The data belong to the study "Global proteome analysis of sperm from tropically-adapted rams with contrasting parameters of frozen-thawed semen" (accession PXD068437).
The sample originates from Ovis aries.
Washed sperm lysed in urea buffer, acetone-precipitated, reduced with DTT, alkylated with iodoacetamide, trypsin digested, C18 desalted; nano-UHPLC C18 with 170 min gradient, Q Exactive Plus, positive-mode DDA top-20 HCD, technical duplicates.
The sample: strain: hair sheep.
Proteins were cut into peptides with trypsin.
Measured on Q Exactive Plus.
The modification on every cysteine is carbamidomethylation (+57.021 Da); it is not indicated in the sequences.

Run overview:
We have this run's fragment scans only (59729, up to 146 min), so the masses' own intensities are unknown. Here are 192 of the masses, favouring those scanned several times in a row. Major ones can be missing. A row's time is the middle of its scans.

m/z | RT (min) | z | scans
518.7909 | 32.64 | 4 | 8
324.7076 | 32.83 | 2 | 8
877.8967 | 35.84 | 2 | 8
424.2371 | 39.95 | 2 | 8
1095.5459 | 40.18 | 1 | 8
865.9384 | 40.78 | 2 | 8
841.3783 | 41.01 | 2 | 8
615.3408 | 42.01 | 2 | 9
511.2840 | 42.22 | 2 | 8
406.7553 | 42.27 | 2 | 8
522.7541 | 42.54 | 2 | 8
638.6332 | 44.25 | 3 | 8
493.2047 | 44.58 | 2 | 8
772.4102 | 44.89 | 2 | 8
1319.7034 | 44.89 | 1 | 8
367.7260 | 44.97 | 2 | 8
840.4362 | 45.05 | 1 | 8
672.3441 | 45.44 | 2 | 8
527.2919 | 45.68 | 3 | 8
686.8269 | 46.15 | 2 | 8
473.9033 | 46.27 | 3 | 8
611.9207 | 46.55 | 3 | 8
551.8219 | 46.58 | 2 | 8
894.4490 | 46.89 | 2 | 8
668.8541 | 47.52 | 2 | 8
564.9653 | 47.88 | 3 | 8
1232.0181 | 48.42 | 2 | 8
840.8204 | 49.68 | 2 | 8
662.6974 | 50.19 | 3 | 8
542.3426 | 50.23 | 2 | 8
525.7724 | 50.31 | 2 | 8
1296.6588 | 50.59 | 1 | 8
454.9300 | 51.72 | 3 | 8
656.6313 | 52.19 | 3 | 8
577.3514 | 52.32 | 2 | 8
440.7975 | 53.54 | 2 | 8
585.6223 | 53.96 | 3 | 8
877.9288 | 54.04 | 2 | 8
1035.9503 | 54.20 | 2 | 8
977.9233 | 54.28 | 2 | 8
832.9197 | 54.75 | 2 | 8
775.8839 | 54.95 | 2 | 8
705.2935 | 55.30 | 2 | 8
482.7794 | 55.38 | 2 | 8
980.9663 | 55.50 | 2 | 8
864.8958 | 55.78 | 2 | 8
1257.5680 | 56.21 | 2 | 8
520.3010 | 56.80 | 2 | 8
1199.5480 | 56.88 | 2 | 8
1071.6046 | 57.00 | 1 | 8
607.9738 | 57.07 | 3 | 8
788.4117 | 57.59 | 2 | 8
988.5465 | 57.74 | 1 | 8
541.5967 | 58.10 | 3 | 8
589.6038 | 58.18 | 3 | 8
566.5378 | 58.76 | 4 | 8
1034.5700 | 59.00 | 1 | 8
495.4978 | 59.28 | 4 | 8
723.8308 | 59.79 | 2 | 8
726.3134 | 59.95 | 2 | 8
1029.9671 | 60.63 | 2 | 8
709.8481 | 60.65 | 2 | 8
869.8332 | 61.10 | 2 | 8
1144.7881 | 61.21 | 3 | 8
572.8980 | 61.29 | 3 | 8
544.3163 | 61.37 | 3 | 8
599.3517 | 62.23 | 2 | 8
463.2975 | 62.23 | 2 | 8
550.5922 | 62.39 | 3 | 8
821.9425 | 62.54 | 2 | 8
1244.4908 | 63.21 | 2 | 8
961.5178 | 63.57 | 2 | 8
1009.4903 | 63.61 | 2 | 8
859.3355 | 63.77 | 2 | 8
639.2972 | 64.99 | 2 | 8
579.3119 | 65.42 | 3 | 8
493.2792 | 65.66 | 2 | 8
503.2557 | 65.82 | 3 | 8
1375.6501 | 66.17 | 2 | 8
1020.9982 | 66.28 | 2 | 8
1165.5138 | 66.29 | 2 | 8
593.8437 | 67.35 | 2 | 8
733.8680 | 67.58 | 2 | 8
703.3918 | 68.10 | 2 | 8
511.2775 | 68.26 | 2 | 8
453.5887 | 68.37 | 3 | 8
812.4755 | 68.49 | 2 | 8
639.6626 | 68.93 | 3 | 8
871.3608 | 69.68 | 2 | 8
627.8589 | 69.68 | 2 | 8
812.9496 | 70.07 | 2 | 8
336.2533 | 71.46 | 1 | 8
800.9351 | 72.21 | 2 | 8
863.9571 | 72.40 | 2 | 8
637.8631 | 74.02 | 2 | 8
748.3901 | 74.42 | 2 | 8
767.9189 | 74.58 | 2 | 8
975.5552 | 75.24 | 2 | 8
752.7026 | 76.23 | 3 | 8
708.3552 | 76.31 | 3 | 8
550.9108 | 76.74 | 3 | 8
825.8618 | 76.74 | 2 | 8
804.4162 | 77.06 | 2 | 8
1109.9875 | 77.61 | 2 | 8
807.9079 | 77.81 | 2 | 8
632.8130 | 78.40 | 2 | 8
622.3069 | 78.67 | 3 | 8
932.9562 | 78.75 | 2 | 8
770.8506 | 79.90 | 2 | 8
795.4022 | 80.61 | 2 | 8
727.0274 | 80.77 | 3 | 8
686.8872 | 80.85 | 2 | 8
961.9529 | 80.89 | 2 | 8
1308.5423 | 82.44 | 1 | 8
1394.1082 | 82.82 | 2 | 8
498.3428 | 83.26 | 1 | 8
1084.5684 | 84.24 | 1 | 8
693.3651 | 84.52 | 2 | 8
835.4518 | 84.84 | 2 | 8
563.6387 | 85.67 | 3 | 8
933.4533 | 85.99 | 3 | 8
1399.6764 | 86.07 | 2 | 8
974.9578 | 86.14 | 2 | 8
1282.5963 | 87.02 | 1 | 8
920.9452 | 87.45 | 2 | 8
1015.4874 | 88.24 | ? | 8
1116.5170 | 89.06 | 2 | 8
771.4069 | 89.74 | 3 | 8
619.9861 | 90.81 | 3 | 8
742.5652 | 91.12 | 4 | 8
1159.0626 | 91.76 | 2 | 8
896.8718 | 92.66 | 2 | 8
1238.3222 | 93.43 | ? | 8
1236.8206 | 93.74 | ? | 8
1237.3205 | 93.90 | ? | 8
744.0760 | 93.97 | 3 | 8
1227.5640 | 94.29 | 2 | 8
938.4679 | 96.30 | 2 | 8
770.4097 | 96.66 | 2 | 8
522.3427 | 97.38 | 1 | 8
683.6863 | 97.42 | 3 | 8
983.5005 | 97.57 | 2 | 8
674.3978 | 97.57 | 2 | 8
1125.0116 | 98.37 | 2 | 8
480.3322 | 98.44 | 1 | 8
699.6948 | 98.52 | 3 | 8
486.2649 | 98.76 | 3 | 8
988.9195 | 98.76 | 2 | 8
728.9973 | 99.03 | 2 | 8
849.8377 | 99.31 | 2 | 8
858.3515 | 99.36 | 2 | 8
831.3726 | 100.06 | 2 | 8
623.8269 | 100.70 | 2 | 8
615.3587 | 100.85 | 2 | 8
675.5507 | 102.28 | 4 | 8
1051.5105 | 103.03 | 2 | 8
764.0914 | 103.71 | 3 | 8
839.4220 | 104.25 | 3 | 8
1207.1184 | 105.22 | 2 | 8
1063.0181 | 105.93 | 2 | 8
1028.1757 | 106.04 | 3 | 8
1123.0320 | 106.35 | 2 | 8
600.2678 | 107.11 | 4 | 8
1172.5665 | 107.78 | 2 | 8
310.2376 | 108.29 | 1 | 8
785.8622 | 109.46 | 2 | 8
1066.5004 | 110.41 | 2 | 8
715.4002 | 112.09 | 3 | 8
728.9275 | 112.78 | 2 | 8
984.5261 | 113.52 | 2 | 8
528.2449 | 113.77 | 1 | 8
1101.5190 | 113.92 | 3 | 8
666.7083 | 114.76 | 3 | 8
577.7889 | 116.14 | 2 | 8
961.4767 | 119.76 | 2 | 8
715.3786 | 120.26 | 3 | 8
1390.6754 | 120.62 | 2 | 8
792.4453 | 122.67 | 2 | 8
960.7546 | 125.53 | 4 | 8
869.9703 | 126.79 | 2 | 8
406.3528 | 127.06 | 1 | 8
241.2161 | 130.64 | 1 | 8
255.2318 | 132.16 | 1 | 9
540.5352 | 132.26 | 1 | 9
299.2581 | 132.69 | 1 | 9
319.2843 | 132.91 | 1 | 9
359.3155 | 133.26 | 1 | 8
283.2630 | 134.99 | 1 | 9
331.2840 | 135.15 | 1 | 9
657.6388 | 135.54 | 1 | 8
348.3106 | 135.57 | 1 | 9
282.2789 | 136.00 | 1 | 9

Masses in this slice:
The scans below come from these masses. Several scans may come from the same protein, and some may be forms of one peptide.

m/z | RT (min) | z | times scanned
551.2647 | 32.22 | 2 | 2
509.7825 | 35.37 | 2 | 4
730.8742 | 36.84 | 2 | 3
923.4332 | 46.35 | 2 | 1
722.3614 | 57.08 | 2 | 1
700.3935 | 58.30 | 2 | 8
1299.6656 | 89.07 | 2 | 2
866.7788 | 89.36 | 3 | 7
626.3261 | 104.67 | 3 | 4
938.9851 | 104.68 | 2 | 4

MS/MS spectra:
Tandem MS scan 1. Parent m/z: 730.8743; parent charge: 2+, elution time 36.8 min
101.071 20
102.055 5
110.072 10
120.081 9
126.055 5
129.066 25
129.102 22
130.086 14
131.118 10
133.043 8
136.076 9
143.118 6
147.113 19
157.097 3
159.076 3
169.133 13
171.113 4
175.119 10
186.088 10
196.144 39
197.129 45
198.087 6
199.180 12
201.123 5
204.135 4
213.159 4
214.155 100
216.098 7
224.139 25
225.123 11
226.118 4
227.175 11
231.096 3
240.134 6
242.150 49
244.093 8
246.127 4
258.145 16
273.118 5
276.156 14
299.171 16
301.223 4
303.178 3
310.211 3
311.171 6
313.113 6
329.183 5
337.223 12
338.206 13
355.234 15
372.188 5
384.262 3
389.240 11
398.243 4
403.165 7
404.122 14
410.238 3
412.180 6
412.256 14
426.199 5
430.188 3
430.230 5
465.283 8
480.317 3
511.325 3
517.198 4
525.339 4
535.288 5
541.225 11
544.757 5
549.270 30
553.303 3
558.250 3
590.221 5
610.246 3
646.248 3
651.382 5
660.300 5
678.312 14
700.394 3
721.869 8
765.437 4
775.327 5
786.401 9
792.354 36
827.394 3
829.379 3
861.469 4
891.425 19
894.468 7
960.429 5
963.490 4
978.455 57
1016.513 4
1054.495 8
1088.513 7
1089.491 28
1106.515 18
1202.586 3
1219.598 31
Peak annotations:
147.113,y1
276.156,y2
389.240,y3
549.270,y4
678.312,y5
792.354,y6
891.425,y7
978.455,y8
1106.515,y9
1219.598,y10
242.150,b2
355.234,b3
129.102,y1-H2O
130.086,y1-NH3
258.145,y2-H2O
660.300,y5-H2O
775.327,y6-NH3
1088.513,y9-H2O
1089.491,y9-NH3
544.757,y9-H2O(2+)
224.139,b2-H2O
225.123,b2-NH3
337.223,b3-H2O
338.206,b3-NH3
465.283,b4-H2O
553.303,b5-NH3
651.382,b6-H2O
894.468,b8-H2O
1054.495,b9-H2O
101.071,a1
214.155,a2
721.869,parent-H2O(2+)
198.087,internal QS-H2O
199.180,internal IL-CO
216.098,internal QS
227.175,internal IL
244.093,internal NE
311.171,internal LQS-H2O
329.183,internal LQS
403.165,internal ECI
404.122,internal NEC
102.055,imm. E
133.043,imm. C(cam)
Candidate sequences:
1. QILQSVNECIEK | 99%
Protein: Glycerol kinase 2 (GK2, A0AC11B6S9)

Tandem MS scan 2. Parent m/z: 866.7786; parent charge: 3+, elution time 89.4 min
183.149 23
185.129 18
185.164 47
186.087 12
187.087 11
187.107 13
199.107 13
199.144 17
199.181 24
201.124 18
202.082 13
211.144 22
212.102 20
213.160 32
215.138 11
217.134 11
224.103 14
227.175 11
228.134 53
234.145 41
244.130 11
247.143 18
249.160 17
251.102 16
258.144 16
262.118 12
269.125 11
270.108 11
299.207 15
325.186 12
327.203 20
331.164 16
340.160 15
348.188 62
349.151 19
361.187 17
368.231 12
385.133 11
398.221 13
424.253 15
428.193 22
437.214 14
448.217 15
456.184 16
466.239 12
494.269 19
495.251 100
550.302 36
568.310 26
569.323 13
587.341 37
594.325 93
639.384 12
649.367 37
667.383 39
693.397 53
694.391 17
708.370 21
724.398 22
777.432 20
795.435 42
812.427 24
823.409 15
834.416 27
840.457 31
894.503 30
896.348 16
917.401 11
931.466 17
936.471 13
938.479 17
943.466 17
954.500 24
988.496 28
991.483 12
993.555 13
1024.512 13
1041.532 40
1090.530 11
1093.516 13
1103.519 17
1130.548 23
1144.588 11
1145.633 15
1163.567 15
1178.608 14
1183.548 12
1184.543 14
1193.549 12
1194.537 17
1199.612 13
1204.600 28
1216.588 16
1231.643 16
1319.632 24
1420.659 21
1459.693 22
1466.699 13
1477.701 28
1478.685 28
Peak annotations:
234.145,y2
348.188,y3
495.251,y4
594.325,y5
693.397,y6
840.457,y7
954.500,y8
1041.532,y9
1204.600,y10
1319.632,y11
1420.659,y12
1477.701,y13
244.130,b3
568.310,b7
667.383,b8
724.398,b9
795.435,b10
894.503,b11
993.555,b12
331.164,y3-NH3
1024.512,y9-NH3
1459.693,y13-H2O
340.160,b5-H2O
437.214,b6-H2O
550.302,b7-H2O
649.367,b8-H2O
777.432,b10-H2O
639.384,a8
183.149,internal PL-CO
185.164,internal LV-CO
186.087,internal QG
199.144,internal VV
202.082,internal SN
211.144,internal PL
212.102,internal GGP
213.160,internal LV
228.134,internal VQ
247.143,internal FV
251.102,internal YS
262.118,internal NF
325.186,internal GGPL
327.203,internal VVQ
349.151,internal SNF
361.187,internal NFV
448.217,internal SNFV
Candidate sequences:
1. TAAGGPLVGAVVQGTDYSNFVVFNSK | 99%
Protein: Glycerol kinase 2 (GK2, A0AC11B6S9)

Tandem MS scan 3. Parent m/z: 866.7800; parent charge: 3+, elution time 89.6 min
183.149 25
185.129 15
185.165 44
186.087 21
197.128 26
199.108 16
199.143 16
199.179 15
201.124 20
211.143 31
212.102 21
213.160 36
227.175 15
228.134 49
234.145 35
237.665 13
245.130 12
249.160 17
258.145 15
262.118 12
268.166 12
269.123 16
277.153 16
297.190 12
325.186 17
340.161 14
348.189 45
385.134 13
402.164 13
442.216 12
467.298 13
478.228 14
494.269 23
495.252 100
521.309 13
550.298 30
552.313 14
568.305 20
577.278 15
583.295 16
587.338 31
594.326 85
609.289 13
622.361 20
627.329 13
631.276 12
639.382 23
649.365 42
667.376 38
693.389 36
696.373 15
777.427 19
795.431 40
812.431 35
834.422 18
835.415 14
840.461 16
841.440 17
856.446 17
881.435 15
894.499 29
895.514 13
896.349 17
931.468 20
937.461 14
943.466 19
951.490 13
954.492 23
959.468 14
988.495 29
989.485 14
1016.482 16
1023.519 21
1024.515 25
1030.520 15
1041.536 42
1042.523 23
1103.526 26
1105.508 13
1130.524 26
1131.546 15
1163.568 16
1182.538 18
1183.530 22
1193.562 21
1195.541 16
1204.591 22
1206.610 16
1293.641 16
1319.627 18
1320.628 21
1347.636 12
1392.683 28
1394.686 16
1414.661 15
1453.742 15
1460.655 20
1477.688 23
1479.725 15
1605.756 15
The same precursor as scan 2 and at about the same time. Recurring here: scan 2's y5, y6, y7, y8, y9, y10, y11 and y13.
Peak annotations:
234.145,y2
348.189,y3
495.252,y4
594.326,y5
693.389,y6
840.461,y7
954.492,y8
1041.536,y9
1204.591,y10
1319.627,y11
1477.688,y13
1605.756,y14
568.305,b7
667.376,b8
795.431,b10
894.499,b11
478.228,y4-NH3
937.461,y8-NH3
1023.519,y9-H2O
1024.515,y9-NH3
1460.655,y13-NH3
340.161,b5-H2O
550.298,b7-H2O
649.365,b8-H2O
777.427,b10-H2O
639.382,a8
186.087,internal AGG
212.102,internal GGP
228.134,internal VGA
268.166,internal GPL
325.186,internal GGPL
402.164,internal QGTD
1320.628,y11 isotope
Candidate sequences:
1. TAAGGPLVGAVVQGTDYSNFVVFNSK | 99%
Protein: Glycerol kinase 2 (GK2, A0AC11B6S9)

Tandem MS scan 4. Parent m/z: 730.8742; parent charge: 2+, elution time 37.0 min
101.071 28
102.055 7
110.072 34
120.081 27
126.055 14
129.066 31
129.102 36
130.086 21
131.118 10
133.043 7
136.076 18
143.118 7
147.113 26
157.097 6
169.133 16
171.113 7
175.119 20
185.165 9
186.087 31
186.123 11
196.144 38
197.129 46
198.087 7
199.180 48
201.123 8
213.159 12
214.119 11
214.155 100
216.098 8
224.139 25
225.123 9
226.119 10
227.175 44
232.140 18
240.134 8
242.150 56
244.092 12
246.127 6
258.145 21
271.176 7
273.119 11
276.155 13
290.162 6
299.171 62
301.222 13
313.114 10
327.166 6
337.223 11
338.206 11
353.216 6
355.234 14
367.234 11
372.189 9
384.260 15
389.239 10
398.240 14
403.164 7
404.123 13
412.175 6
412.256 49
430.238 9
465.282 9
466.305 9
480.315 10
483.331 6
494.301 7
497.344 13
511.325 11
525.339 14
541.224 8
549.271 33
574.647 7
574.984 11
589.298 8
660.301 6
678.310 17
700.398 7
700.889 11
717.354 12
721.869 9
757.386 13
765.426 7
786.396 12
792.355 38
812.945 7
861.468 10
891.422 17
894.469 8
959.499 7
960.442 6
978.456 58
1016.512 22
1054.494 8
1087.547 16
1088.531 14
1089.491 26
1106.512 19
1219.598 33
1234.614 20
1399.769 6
Same precursor as scan 1 and at about the same time. Recurring here: that scan's y3, y4, y5, y6, y7, y8, y9 and y10.
Peak annotations:
147.113,y1
276.155,y2
389.239,y3
549.271,y4
678.310,y5
792.355,y6
891.422,y7
978.456,y8
1106.512,y9
1219.598,y10
242.150,b2
355.234,b3
129.102,y1-H2O
130.086,y1-NH3
258.145,y2-H2O
660.301,y5-H2O
960.442,y8-H2O
1089.491,y9-NH3
224.139,b2-H2O
225.123,b2-NH3
337.223,b3-H2O
338.206,b3-NH3
465.282,b4-H2O
765.426,b7-H2O
894.469,b8-H2O
1054.494,b9-H2O
101.071,a1
214.155,a2
721.869,parent-H2O(2+)
403.164,internal ECI
404.123,internal NEC
102.055,imm. E
133.043,imm. C(cam)
Candidate sequences:
1. QILQSVNECIEK | 99%
Protein: Glycerol kinase 2 (GK2, A0AC11B6S9)

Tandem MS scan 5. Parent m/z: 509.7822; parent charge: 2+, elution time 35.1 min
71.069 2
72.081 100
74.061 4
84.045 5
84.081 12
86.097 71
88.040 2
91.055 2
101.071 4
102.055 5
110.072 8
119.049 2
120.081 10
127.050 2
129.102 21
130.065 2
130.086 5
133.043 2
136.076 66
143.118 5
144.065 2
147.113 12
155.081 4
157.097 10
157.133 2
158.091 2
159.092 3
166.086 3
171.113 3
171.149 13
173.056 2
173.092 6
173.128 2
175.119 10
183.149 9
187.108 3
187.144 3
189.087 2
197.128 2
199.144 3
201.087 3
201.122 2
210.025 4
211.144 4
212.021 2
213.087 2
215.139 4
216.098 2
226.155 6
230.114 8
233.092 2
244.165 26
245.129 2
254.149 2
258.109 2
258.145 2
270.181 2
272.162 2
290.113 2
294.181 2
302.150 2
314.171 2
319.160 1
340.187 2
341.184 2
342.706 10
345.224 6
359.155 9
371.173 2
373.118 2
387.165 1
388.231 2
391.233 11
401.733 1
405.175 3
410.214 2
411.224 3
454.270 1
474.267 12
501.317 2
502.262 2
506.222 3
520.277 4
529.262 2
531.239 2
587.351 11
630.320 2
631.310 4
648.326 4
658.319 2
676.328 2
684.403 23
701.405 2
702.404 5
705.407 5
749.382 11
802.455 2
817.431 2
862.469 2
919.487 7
Peak annotations:
147.113,y1
244.165,y2
391.233,y3
520.277,y4
749.382,y6
862.469,y7
919.487,y8
157.097,b2
270.181,b3
130.086,y1-NH3
226.155,y2-H2O
502.262,y4-H2O
630.320,y5-H2O
631.310,y5-NH3
129.102,a2
143.118,internal GL-CO
171.113,internal GL
187.144,internal LT-CO
197.128,internal LT-H2O
215.139,internal LT
230.114,internal TQ
245.129,internal FP
254.149,internal GLT-H2O
258.109,internal QE
272.162,internal GLT
359.155,internal TQE
387.165,internal QEF-H2O
405.175,internal QEF
506.222,internal TQEF
72.081,imm. V
74.061,imm. T
84.045,imm. E-H2O
84.081,imm. K-NH3
86.097,imm. L/I
101.071,imm. Q
102.055,imm. E
120.081,imm. F
Candidate sequences:
1. VGLTQEFPK | 99%
Protein: Glycerol kinase 2 (GK2, A0AC11B6S9)
Likely also present: GDYPLEAVR, 2+, precursor 510.26. Ions: b2 173.056, y1 175.119, y3 345.224, y4 474.267, y5 587.351, y6 684.403

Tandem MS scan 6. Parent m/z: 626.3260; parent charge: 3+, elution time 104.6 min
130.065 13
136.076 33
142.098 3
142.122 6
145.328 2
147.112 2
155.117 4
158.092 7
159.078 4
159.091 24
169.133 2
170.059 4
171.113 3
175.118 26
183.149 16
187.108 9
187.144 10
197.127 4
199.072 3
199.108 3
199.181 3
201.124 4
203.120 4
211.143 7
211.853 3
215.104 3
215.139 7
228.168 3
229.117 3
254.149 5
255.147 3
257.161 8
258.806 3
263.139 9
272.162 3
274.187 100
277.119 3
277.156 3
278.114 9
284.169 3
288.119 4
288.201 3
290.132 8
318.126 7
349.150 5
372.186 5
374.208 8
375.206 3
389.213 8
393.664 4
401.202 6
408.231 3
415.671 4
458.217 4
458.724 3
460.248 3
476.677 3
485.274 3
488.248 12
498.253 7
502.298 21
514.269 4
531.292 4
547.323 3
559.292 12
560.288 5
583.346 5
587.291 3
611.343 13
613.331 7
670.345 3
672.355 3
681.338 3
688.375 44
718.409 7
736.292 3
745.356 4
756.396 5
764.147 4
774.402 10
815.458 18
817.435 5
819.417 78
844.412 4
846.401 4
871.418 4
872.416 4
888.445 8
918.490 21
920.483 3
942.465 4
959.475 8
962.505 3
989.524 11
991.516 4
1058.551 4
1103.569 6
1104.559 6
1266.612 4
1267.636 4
Peak annotations:
175.118,y1
274.187,y2
389.213,y3
502.298,y4
688.375,y5
819.417,y6
918.490,y7
989.524,y8
1103.569,y9
215.139,b2
272.162,b3
401.202,b4
498.253,b5
611.343,b6
774.402,b7
888.445,b8
959.475,b9
1058.551,b10
158.092,y1-NH3
257.161,y2-NH3
372.186,y3-NH3
485.274,y4-NH3
197.127,b2-H2O
254.149,b3-H2O
756.396,b7-H2O
871.418,b8-NH3
942.465,b9-NH3
187.144,a2
583.346,a6
171.113,internal AV
183.149,internal PL-CO
187.108,internal DV-CO
201.124,internal LD-CO
211.143,internal PL
215.104,internal DV
229.117,internal LD
277.156,internal LY
278.114,internal YN
288.119,internal TGE
290.132,internal MW-CO
318.126,internal MW
349.150,internal YNA
374.208,internal PLY
488.248,internal PLYN
514.269,internal WLDV
136.076,imm. Y
159.091,imm. W
872.416,b8-NH3 isotope
Candidate sequences:
1. LTGEPLYNAVMWLDVR | 99%
Protein: Glycerol kinase 2 (GK2, A0AC11B6S9)

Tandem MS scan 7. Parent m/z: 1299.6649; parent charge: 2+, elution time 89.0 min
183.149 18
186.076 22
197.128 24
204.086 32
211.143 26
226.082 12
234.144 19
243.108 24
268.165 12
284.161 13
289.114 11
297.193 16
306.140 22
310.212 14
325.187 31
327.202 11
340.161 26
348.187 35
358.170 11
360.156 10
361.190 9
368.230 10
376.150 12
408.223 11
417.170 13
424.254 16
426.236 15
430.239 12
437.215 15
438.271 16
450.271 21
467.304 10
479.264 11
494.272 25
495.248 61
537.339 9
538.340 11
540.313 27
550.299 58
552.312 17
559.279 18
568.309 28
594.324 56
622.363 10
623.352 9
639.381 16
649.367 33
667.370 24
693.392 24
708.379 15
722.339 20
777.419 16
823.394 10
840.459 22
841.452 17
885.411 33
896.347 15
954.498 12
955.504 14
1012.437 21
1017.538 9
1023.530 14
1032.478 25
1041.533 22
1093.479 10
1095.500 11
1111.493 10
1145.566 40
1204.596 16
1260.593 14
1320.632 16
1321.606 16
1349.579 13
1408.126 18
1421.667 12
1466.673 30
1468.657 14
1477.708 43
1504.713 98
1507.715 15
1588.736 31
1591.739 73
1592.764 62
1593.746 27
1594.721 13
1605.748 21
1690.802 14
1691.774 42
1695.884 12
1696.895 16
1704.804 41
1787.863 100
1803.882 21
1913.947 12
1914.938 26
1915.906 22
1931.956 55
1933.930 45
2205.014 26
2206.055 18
Same neutral mass as scan 2, at another charge and at about the same time. The peaks in common include that scan's y4, y5, y6, y7, y8, y9, y10 and y13.
Peak annotations:
234.144,y2
348.187,y3
495.248,y4
594.324,y5
693.392,y6
840.459,y7
954.498,y8
1041.533,y9
1204.596,y10
1477.708,y13
1605.748,y14
1704.804,y15
1803.882,y16
1931.956,y18
358.170,b5
568.309,b7
667.370,b8
1023.530,y9-H2O
1588.736,y14-NH3
1913.947,y18-H2O
1914.938,y18-NH3
340.161,b5-H2O
437.215,b6-H2O
550.299,b7-H2O
649.367,b8-H2O
777.419,b10-H2O
540.313,a7
639.381,a8
268.165,internal GPL
310.212,internal PLV
325.187,internal GGPL
327.202,internal VVQ
438.271,internal PLVGA
537.339,internal PLVGAV
955.504,y8 isotope
Candidate sequences:
1. TAAGGPLVGAVVQGTDYSNFVVFNSK | 99%
Protein: Glycerol kinase 2 (GK2, A0AC11B6S9)

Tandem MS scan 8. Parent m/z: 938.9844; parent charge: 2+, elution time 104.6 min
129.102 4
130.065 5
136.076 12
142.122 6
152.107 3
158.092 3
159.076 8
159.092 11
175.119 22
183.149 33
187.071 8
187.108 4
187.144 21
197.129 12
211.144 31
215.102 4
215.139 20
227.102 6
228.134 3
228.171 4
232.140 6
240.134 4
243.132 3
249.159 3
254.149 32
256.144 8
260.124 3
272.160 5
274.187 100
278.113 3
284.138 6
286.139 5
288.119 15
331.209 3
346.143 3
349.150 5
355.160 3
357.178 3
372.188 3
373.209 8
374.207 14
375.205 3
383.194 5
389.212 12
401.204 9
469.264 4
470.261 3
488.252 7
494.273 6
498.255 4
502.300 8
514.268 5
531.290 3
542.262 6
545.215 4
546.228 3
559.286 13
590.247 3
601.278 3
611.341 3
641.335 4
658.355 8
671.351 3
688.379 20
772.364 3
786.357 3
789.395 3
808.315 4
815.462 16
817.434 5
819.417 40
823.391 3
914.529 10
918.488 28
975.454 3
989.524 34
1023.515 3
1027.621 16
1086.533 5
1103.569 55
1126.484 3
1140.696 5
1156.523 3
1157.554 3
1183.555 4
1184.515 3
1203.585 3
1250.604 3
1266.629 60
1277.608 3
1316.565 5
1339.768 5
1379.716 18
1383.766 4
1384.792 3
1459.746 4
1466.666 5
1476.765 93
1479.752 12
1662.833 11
The same neutral mass as scan 6, in a different charge state and at about the same time. Shared peaks include that scan's y2, y3, y4, y5, y6, y7, y8 and y9.
Peak annotations:
175.119,y1
274.187,y2
389.212,y3
502.300,y4
688.379,y5
819.417,y6
918.488,y7
989.524,y8
1103.569,y9
1266.629,y10
1379.716,y11
1476.765,y12
1662.833,y14
215.139,b2
272.160,b3
401.204,b4
498.255,b5
611.341,b6
158.092,y1-NH3
372.188,y3-NH3
671.351,y5-NH3
1086.533,y9-NH3
1459.746,y12-NH3
197.129,b2-H2O
254.149,b3-H2O
383.194,b4-H2O
187.144,a2
373.209,a4
470.261,a5
159.076,internal TG
183.149,internal PL-CO
187.071,internal GE
187.108,internal DV-CO
211.144,internal PL
215.102,internal DV
227.102,internal EP
278.113,internal YN
288.119,internal TGE
349.150,internal YNA
374.207,internal PLY
488.252,internal PLYN
514.268,internal WLDV
559.286,internal PLYNA
658.355,internal PLYNAV
136.076,imm. Y
159.092,imm. W
Candidate sequences:
1. LTGEPLYNAVMWLDVR | 99%
Protein: Glycerol kinase 2 (GK2, A0AC11B6S9)

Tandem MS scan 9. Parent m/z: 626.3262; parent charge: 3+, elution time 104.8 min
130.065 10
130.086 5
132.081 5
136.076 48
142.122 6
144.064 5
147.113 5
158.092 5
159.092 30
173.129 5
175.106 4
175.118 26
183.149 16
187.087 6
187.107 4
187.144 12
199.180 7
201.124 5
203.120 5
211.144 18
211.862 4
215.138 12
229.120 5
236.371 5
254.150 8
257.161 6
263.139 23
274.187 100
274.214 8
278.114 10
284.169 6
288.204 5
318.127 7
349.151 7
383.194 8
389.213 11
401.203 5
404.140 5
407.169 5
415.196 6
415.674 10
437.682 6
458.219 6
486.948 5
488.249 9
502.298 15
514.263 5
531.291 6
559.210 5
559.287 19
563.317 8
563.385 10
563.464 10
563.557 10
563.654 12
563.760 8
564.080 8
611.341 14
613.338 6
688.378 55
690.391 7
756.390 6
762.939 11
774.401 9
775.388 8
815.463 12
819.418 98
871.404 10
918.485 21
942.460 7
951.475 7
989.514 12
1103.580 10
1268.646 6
Same precursor as scan 6 and at about the same time. Recurring here: scan 6's y1, y2, y3, y4, y5, y6, y7 and y8.
Peak annotations:
175.118,y1
274.187,y2
389.213,y3
502.298,y4
688.378,y5
819.418,y6
918.485,y7
989.514,y8
215.138,b2
401.203,b4
611.341,b6
774.401,b7
158.092,y1-NH3
257.161,y2-NH3
254.150,b3-H2O
383.194,b4-H2O
756.390,b7-H2O
942.460,b9-NH3
187.144,a2
183.149,internal PL-CO
201.124,internal LD-CO
211.144,internal PL
229.120,internal LD
278.114,internal YN
318.127,internal MW
349.151,internal YNA
415.196,internal WLD
488.249,internal PLYN
514.263,internal WLDV
559.287,internal PLYNA
136.076,imm. Y
159.092,imm. W
Candidate sequences:
1. LTGEPLYNAVMWLDVR | 99%
Protein: Glycerol kinase 2 (GK2, A0AC11B6S9)

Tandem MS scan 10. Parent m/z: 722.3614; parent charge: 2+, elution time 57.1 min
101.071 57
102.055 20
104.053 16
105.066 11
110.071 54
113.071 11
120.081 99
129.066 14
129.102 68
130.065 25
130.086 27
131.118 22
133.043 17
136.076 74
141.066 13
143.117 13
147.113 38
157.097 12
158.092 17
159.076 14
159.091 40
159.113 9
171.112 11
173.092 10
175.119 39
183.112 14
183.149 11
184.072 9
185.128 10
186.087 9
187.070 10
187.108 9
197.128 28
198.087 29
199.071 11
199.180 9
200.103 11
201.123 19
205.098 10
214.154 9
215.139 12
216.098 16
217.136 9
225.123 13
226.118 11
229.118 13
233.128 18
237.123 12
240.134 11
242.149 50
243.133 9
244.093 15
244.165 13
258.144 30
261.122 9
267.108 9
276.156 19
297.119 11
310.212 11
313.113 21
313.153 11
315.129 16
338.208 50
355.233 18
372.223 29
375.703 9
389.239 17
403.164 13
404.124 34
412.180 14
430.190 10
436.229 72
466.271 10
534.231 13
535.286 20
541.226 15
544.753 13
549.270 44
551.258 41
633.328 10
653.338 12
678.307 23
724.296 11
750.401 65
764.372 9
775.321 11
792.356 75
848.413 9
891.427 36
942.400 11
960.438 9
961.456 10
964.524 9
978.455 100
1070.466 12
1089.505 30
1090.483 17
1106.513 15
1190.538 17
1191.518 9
Compared with scan 4, the neutral mass is about 17.03 Da lighter. Shared peaks include scan 4's y2, y3, y4, y5, y6, y7, y8 and y9. Shifted by that mass: that scan's b2 to 225.123, b3 to 338.208.
Peak annotations:
147.113,y1
276.156,y2
389.239,y3
549.270,y4
678.307,y5
792.356,y6
891.427,y7
978.455,y8
1106.513,y9
225.123,b2
338.208,b3
466.271,b4
129.102,y1-H2O
130.086,y1-NH3
258.144,y2-H2O
775.321,y6-NH3
960.438,y8-H2O
544.753,y9-H2O(2+)
535.286,b5-H2O
197.128,a2
310.212,a3
355.233,internal ILQ
403.164,internal ECI
404.124,internal NEC
430.190,internal SVNE
101.071,imm. Q
102.055,imm. E
133.043,imm. C(cam)
Candidate sequences:
1. [Gln->pyro-Glu]-QILQSVNECIEK | 99%
Protein: Glycerol kinase 2 (GK2, A0AC11B6S9)

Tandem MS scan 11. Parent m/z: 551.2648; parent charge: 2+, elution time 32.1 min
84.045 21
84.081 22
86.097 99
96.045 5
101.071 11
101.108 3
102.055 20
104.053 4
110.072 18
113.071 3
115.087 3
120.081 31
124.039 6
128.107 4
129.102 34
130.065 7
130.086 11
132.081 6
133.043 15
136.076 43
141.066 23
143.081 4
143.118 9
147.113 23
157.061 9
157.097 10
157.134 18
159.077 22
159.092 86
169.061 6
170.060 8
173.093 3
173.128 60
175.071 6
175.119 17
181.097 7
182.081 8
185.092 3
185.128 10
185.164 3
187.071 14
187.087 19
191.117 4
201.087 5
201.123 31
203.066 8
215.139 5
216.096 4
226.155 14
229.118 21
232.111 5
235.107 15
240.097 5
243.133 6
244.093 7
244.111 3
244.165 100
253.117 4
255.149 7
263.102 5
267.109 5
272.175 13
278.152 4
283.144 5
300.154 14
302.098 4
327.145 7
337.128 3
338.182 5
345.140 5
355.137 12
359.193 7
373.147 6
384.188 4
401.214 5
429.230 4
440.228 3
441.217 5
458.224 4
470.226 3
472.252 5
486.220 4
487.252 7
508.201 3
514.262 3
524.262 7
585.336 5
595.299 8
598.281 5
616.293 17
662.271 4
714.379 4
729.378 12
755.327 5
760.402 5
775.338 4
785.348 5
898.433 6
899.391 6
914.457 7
Peak annotations:
147.113,y1
244.165,y2
359.193,y3
487.252,y4
616.293,y5
729.378,y6
187.071,b2
373.147,b3
129.102,y1-H2O
130.086,y1-NH3
226.155,y2-H2O
470.226,y4-NH3
598.281,y5-H2O
898.433,y7-NH3
169.061,b2-H2O
355.137,b3-H2O
102.055,a1
159.077,a2
486.220,internal IEQD
84.045,imm. E-H2O
84.081,imm. K-NH3
86.097,imm. L/I
101.071,imm. Q
101.108,imm. K
159.092,imm. W
Candidate sequences:
1. EGWIEQDPK | 99%
Protein: Glycerol kinase 2 (GK2, A0AC11B6S9)

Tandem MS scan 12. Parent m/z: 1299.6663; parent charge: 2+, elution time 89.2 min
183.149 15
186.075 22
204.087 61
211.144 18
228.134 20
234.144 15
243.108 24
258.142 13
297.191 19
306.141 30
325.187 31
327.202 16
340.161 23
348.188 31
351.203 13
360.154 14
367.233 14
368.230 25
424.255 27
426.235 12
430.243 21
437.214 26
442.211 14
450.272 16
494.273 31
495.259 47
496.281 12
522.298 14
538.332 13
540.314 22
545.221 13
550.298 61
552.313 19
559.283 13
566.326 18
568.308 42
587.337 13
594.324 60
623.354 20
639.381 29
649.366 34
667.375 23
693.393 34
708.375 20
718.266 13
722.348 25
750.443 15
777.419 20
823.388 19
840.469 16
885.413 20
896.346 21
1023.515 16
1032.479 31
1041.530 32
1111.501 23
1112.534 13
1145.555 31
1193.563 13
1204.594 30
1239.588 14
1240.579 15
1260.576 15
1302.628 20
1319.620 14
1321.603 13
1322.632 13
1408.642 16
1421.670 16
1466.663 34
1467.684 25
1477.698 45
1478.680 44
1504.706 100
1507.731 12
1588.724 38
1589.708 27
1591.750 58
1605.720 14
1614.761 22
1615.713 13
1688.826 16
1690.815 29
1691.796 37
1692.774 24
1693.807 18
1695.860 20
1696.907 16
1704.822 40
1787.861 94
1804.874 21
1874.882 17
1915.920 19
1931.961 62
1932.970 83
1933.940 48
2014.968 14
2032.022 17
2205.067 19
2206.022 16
The same neutral mass as scan 3, at another charge and at about the same time. The peaks in common include scan 3's y4, y5, y6, y7, y9, y10, y11 and y13.
Peak annotations:
234.144,y2
348.188,y3
495.259,y4
594.324,y5
693.393,y6
840.469,y7
1041.530,y9
1204.594,y10
1319.620,y11
1477.698,y13
1704.822,y15
1931.961,y18
568.308,b7
667.375,b8
1023.515,y9-H2O
1588.724,y14-NH3
340.161,b5-H2O
437.214,b6-H2O
550.298,b7-H2O
649.366,b8-H2O
777.419,b10-H2O
540.314,a7
639.381,a8
228.134,internal VGA
325.187,internal GGPL
327.202,internal VVQ
367.233,internal GPLV
1932.970,y18 isotope
Candidate sequences:
1. TAAGGPLVGAVVQGTDYSNFVVFNSK | 99%
Protein: Glycerol kinase 2 (GK2, A0AC11B6S9)

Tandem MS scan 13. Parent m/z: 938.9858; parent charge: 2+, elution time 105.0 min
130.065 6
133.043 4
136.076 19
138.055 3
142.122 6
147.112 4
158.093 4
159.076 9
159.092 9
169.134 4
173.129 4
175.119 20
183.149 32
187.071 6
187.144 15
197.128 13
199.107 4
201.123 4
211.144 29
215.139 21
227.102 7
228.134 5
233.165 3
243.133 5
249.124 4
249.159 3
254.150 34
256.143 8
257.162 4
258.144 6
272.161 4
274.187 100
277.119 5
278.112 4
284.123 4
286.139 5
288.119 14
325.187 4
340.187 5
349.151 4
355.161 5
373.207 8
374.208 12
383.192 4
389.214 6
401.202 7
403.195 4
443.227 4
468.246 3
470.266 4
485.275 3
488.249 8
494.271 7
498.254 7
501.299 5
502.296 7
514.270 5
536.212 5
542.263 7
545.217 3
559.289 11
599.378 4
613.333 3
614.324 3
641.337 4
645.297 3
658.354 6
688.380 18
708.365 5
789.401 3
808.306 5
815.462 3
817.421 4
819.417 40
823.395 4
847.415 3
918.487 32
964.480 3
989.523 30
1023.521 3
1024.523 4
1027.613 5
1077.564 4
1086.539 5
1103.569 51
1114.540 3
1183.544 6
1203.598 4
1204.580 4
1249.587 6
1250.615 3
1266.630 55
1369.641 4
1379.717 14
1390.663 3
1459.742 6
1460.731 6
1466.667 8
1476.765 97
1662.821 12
Same neutral mass as scan 9, in a different charge state and at about the same time. Recurring here: that scan's y1, y2, y3, y4, y5, y6, y7 and y8.
Peak annotations:
175.119,y1
274.187,y2
389.214,y3
502.296,y4
688.380,y5
819.417,y6
918.487,y7
989.523,y8
1103.569,y9
1266.630,y10
1379.717,y11
1476.765,y12
1662.821,y14
215.139,b2
272.161,b3
401.202,b4
498.254,b5
158.093,y1-NH3
257.162,y2-NH3
485.275,y4-NH3
1086.539,y9-NH3
1459.742,y12-NH3
197.128,b2-H2O
254.150,b3-H2O
383.192,b4-H2O
187.144,a2
373.207,a4
159.076,internal TG
183.149,internal PL-CO
187.071,internal GE
199.107,internal EP-CO
211.144,internal PL
227.102,internal EP
278.112,internal YN
284.123,internal GEP
288.119,internal TGE
340.187,internal EPL
349.151,internal YNA
374.208,internal PLY
488.249,internal PLYN
559.289,internal PLYNA
658.354,internal PLYNAV
136.076,imm. Y
159.092,imm. W
Candidate sequences:
1. LTGEPLYNAVMWLDVR | 99%
Protein: Glycerol kinase 2 (GK2, A0AC11B6S9)

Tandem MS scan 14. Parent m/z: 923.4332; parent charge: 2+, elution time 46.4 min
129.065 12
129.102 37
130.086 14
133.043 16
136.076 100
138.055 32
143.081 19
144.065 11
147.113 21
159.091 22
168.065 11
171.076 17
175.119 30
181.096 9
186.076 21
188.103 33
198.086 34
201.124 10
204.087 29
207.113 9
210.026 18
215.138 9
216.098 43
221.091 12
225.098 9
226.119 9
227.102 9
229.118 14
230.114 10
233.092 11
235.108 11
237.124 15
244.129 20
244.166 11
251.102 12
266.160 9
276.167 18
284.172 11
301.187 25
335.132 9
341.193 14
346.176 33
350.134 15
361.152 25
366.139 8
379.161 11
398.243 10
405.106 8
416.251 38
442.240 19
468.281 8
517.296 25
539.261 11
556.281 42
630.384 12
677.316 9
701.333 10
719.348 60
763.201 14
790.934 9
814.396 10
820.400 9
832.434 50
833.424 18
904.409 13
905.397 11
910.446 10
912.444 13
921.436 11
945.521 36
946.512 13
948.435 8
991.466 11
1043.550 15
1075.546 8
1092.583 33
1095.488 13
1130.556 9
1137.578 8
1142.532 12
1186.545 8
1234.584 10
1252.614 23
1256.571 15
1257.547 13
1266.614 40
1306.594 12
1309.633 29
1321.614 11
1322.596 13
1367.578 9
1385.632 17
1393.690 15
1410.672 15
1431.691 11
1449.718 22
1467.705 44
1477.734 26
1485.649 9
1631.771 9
Peak annotations:
147.113,y1
284.172,y2
341.193,y3
442.240,y4
556.281,y5
719.348,y6
832.434,y7
945.521,y8
1092.583,y9
1252.614,y10
1309.633,y11
1410.672,y12
1467.705,y13
216.098,b2
379.161,b3
129.102,y1-H2O
130.086,y1-NH3
266.160,y2-H2O
539.261,y5-NH3
701.333,y6-H2O
198.086,b2-H2O
361.152,b3-H2O
188.103,a2
133.043,imm. C(cam)
136.076,imm. Y
Candidate sequences:
1. NTYGTGCFLLYNTGHK | 99%
Protein: Glycerol kinase 2 (GK2, A0AC11B6S9)

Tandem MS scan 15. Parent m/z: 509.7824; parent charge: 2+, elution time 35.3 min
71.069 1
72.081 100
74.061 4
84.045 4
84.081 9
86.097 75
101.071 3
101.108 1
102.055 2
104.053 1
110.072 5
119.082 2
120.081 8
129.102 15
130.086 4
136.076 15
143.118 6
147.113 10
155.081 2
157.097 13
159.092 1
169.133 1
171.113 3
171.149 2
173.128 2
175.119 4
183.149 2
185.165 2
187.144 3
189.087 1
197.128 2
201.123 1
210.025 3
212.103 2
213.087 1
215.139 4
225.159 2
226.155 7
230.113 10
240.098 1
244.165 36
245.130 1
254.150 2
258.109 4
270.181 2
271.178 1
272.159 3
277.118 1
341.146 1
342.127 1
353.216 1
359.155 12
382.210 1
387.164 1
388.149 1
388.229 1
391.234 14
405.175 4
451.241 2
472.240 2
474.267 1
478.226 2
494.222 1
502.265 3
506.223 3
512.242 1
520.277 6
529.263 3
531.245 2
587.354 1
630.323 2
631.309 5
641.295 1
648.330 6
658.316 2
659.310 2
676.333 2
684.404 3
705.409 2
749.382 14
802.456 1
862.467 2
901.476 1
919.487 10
Same precursor as scan 5 and at about the same time. Recurring here: that scan's b3, y1, y2, y3, y4, y6, y7 and y8.
Peak annotations:
147.113,y1
244.165,y2
391.234,y3
520.277,y4
648.330,y5
749.382,y6
862.467,y7
919.487,y8
157.097,b2
270.181,b3
130.086,y1-NH3
226.155,y2-H2O
502.265,y4-H2O
630.323,y5-H2O
631.309,y5-NH3
901.476,y8-H2O
451.241,y8-H2O(2+)
353.216,b4-H2O
129.102,a2
143.118,internal GL-CO
171.113,internal GL
187.144,internal LT-CO
197.128,internal LT-H2O
212.103,internal TQ-H2O
215.139,internal LT
230.113,internal TQ
240.098,internal QE-H2O
245.130,internal FP
254.150,internal GLT-H2O
258.109,internal QE
272.159,internal GLT
277.118,internal EF
341.146,internal TQE-H2O
359.155,internal TQE
387.164,internal QEF-H2O
405.175,internal QEF
472.240,internal LTQE
506.223,internal TQEF
72.081,imm. V
74.061,imm. T
84.045,imm. E-H2O
84.081,imm. K-NH3
86.097,imm. L/I
101.071,imm. Q
101.108,imm. K
102.055,imm. E
120.081,imm. F
Candidate sequences:
1. VGLTQEFPK | 99%
Protein: Glycerol kinase 2 (GK2, A0AC11B6S9)

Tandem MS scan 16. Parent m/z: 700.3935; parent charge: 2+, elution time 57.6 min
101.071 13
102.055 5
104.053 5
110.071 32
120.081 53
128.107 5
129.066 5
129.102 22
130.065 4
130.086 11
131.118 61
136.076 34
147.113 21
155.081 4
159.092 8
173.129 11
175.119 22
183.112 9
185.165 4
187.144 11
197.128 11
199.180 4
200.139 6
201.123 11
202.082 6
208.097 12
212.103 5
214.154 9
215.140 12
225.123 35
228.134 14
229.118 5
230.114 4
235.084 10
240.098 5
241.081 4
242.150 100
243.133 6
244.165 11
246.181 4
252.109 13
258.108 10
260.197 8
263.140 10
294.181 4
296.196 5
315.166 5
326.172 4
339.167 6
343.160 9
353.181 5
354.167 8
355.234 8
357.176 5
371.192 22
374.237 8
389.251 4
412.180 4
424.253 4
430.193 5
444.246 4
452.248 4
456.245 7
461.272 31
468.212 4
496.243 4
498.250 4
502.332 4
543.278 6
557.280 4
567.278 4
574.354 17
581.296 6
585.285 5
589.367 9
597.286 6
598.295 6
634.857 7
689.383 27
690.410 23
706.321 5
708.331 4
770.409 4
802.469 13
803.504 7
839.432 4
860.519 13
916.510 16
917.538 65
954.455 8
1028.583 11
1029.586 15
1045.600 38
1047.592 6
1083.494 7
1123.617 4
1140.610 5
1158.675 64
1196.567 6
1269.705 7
Peak annotations:
147.113,y1
260.197,y2
374.237,y3
461.272,y4
574.354,y5
689.383,y6
802.469,y7
916.510,y8
1029.586,y9
242.150,b2
371.192,b3
129.102,y1-H2O
130.086,y1-NH3
444.246,y4-NH3
225.123,b2-NH3
353.181,b3-H2O
354.167,b3-NH3
581.296,b5-NH3
214.154,a2
315.166,internal ISN
339.167,internal ELN-H2O
343.160,internal NID
357.176,internal ELN
430.193,internal DISN
456.245,internal LNID
101.071,imm. Q
102.055,imm. E
Candidate sequences:
1. LQELNIDISNIK | 99%
Protein: Glycerol kinase 2 (GK2, A0AC11B6S9)
Likely also present: IQLQGGITSITLR, 2+, precursor 700.42. Ions: y1 175.119, b3 355.234, y3 389.251, y4 502.332, y5 589.367, y6 690.410, y7 803.504, y8 860.519, y9 917.538, y10 1045.600

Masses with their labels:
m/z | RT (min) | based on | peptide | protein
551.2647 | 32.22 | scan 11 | EGWIEQDPK | GK2
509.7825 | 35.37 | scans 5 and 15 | VGLTQEFPK | GK2
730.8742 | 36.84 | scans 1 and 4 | QILQSVNECIEK | GK2
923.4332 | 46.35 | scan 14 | NTYGTGCFLLYNTGHK | GK2
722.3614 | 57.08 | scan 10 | [Gln->pyro-Glu]-QILQSVNECIEK | GK2
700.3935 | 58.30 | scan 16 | LQELNIDISNIK | GK2
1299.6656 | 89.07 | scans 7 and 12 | TAAGGPLVGAVVQGTDYSNFVVFNSK | GK2
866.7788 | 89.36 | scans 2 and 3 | TAAGGPLVGAVVQGTDYSNFVVFNSK | GK2
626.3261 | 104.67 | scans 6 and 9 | LTGEPLYNAVMWLDVR | GK2
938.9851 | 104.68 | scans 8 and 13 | LTGEPLYNAVMWLDVR | GK2

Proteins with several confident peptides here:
- Scans 1, 2, 3, 4, 5, 6, 7, 8, 9, 10, 11, 12, 13, 14, 15 and 16: 7 peptides of Glycerol kinase 2 (GK2, A0AC11B6S9). These scans cover residues 6-31, 41-70, 75-86, 103-118 and 277-292 of its 554 residues.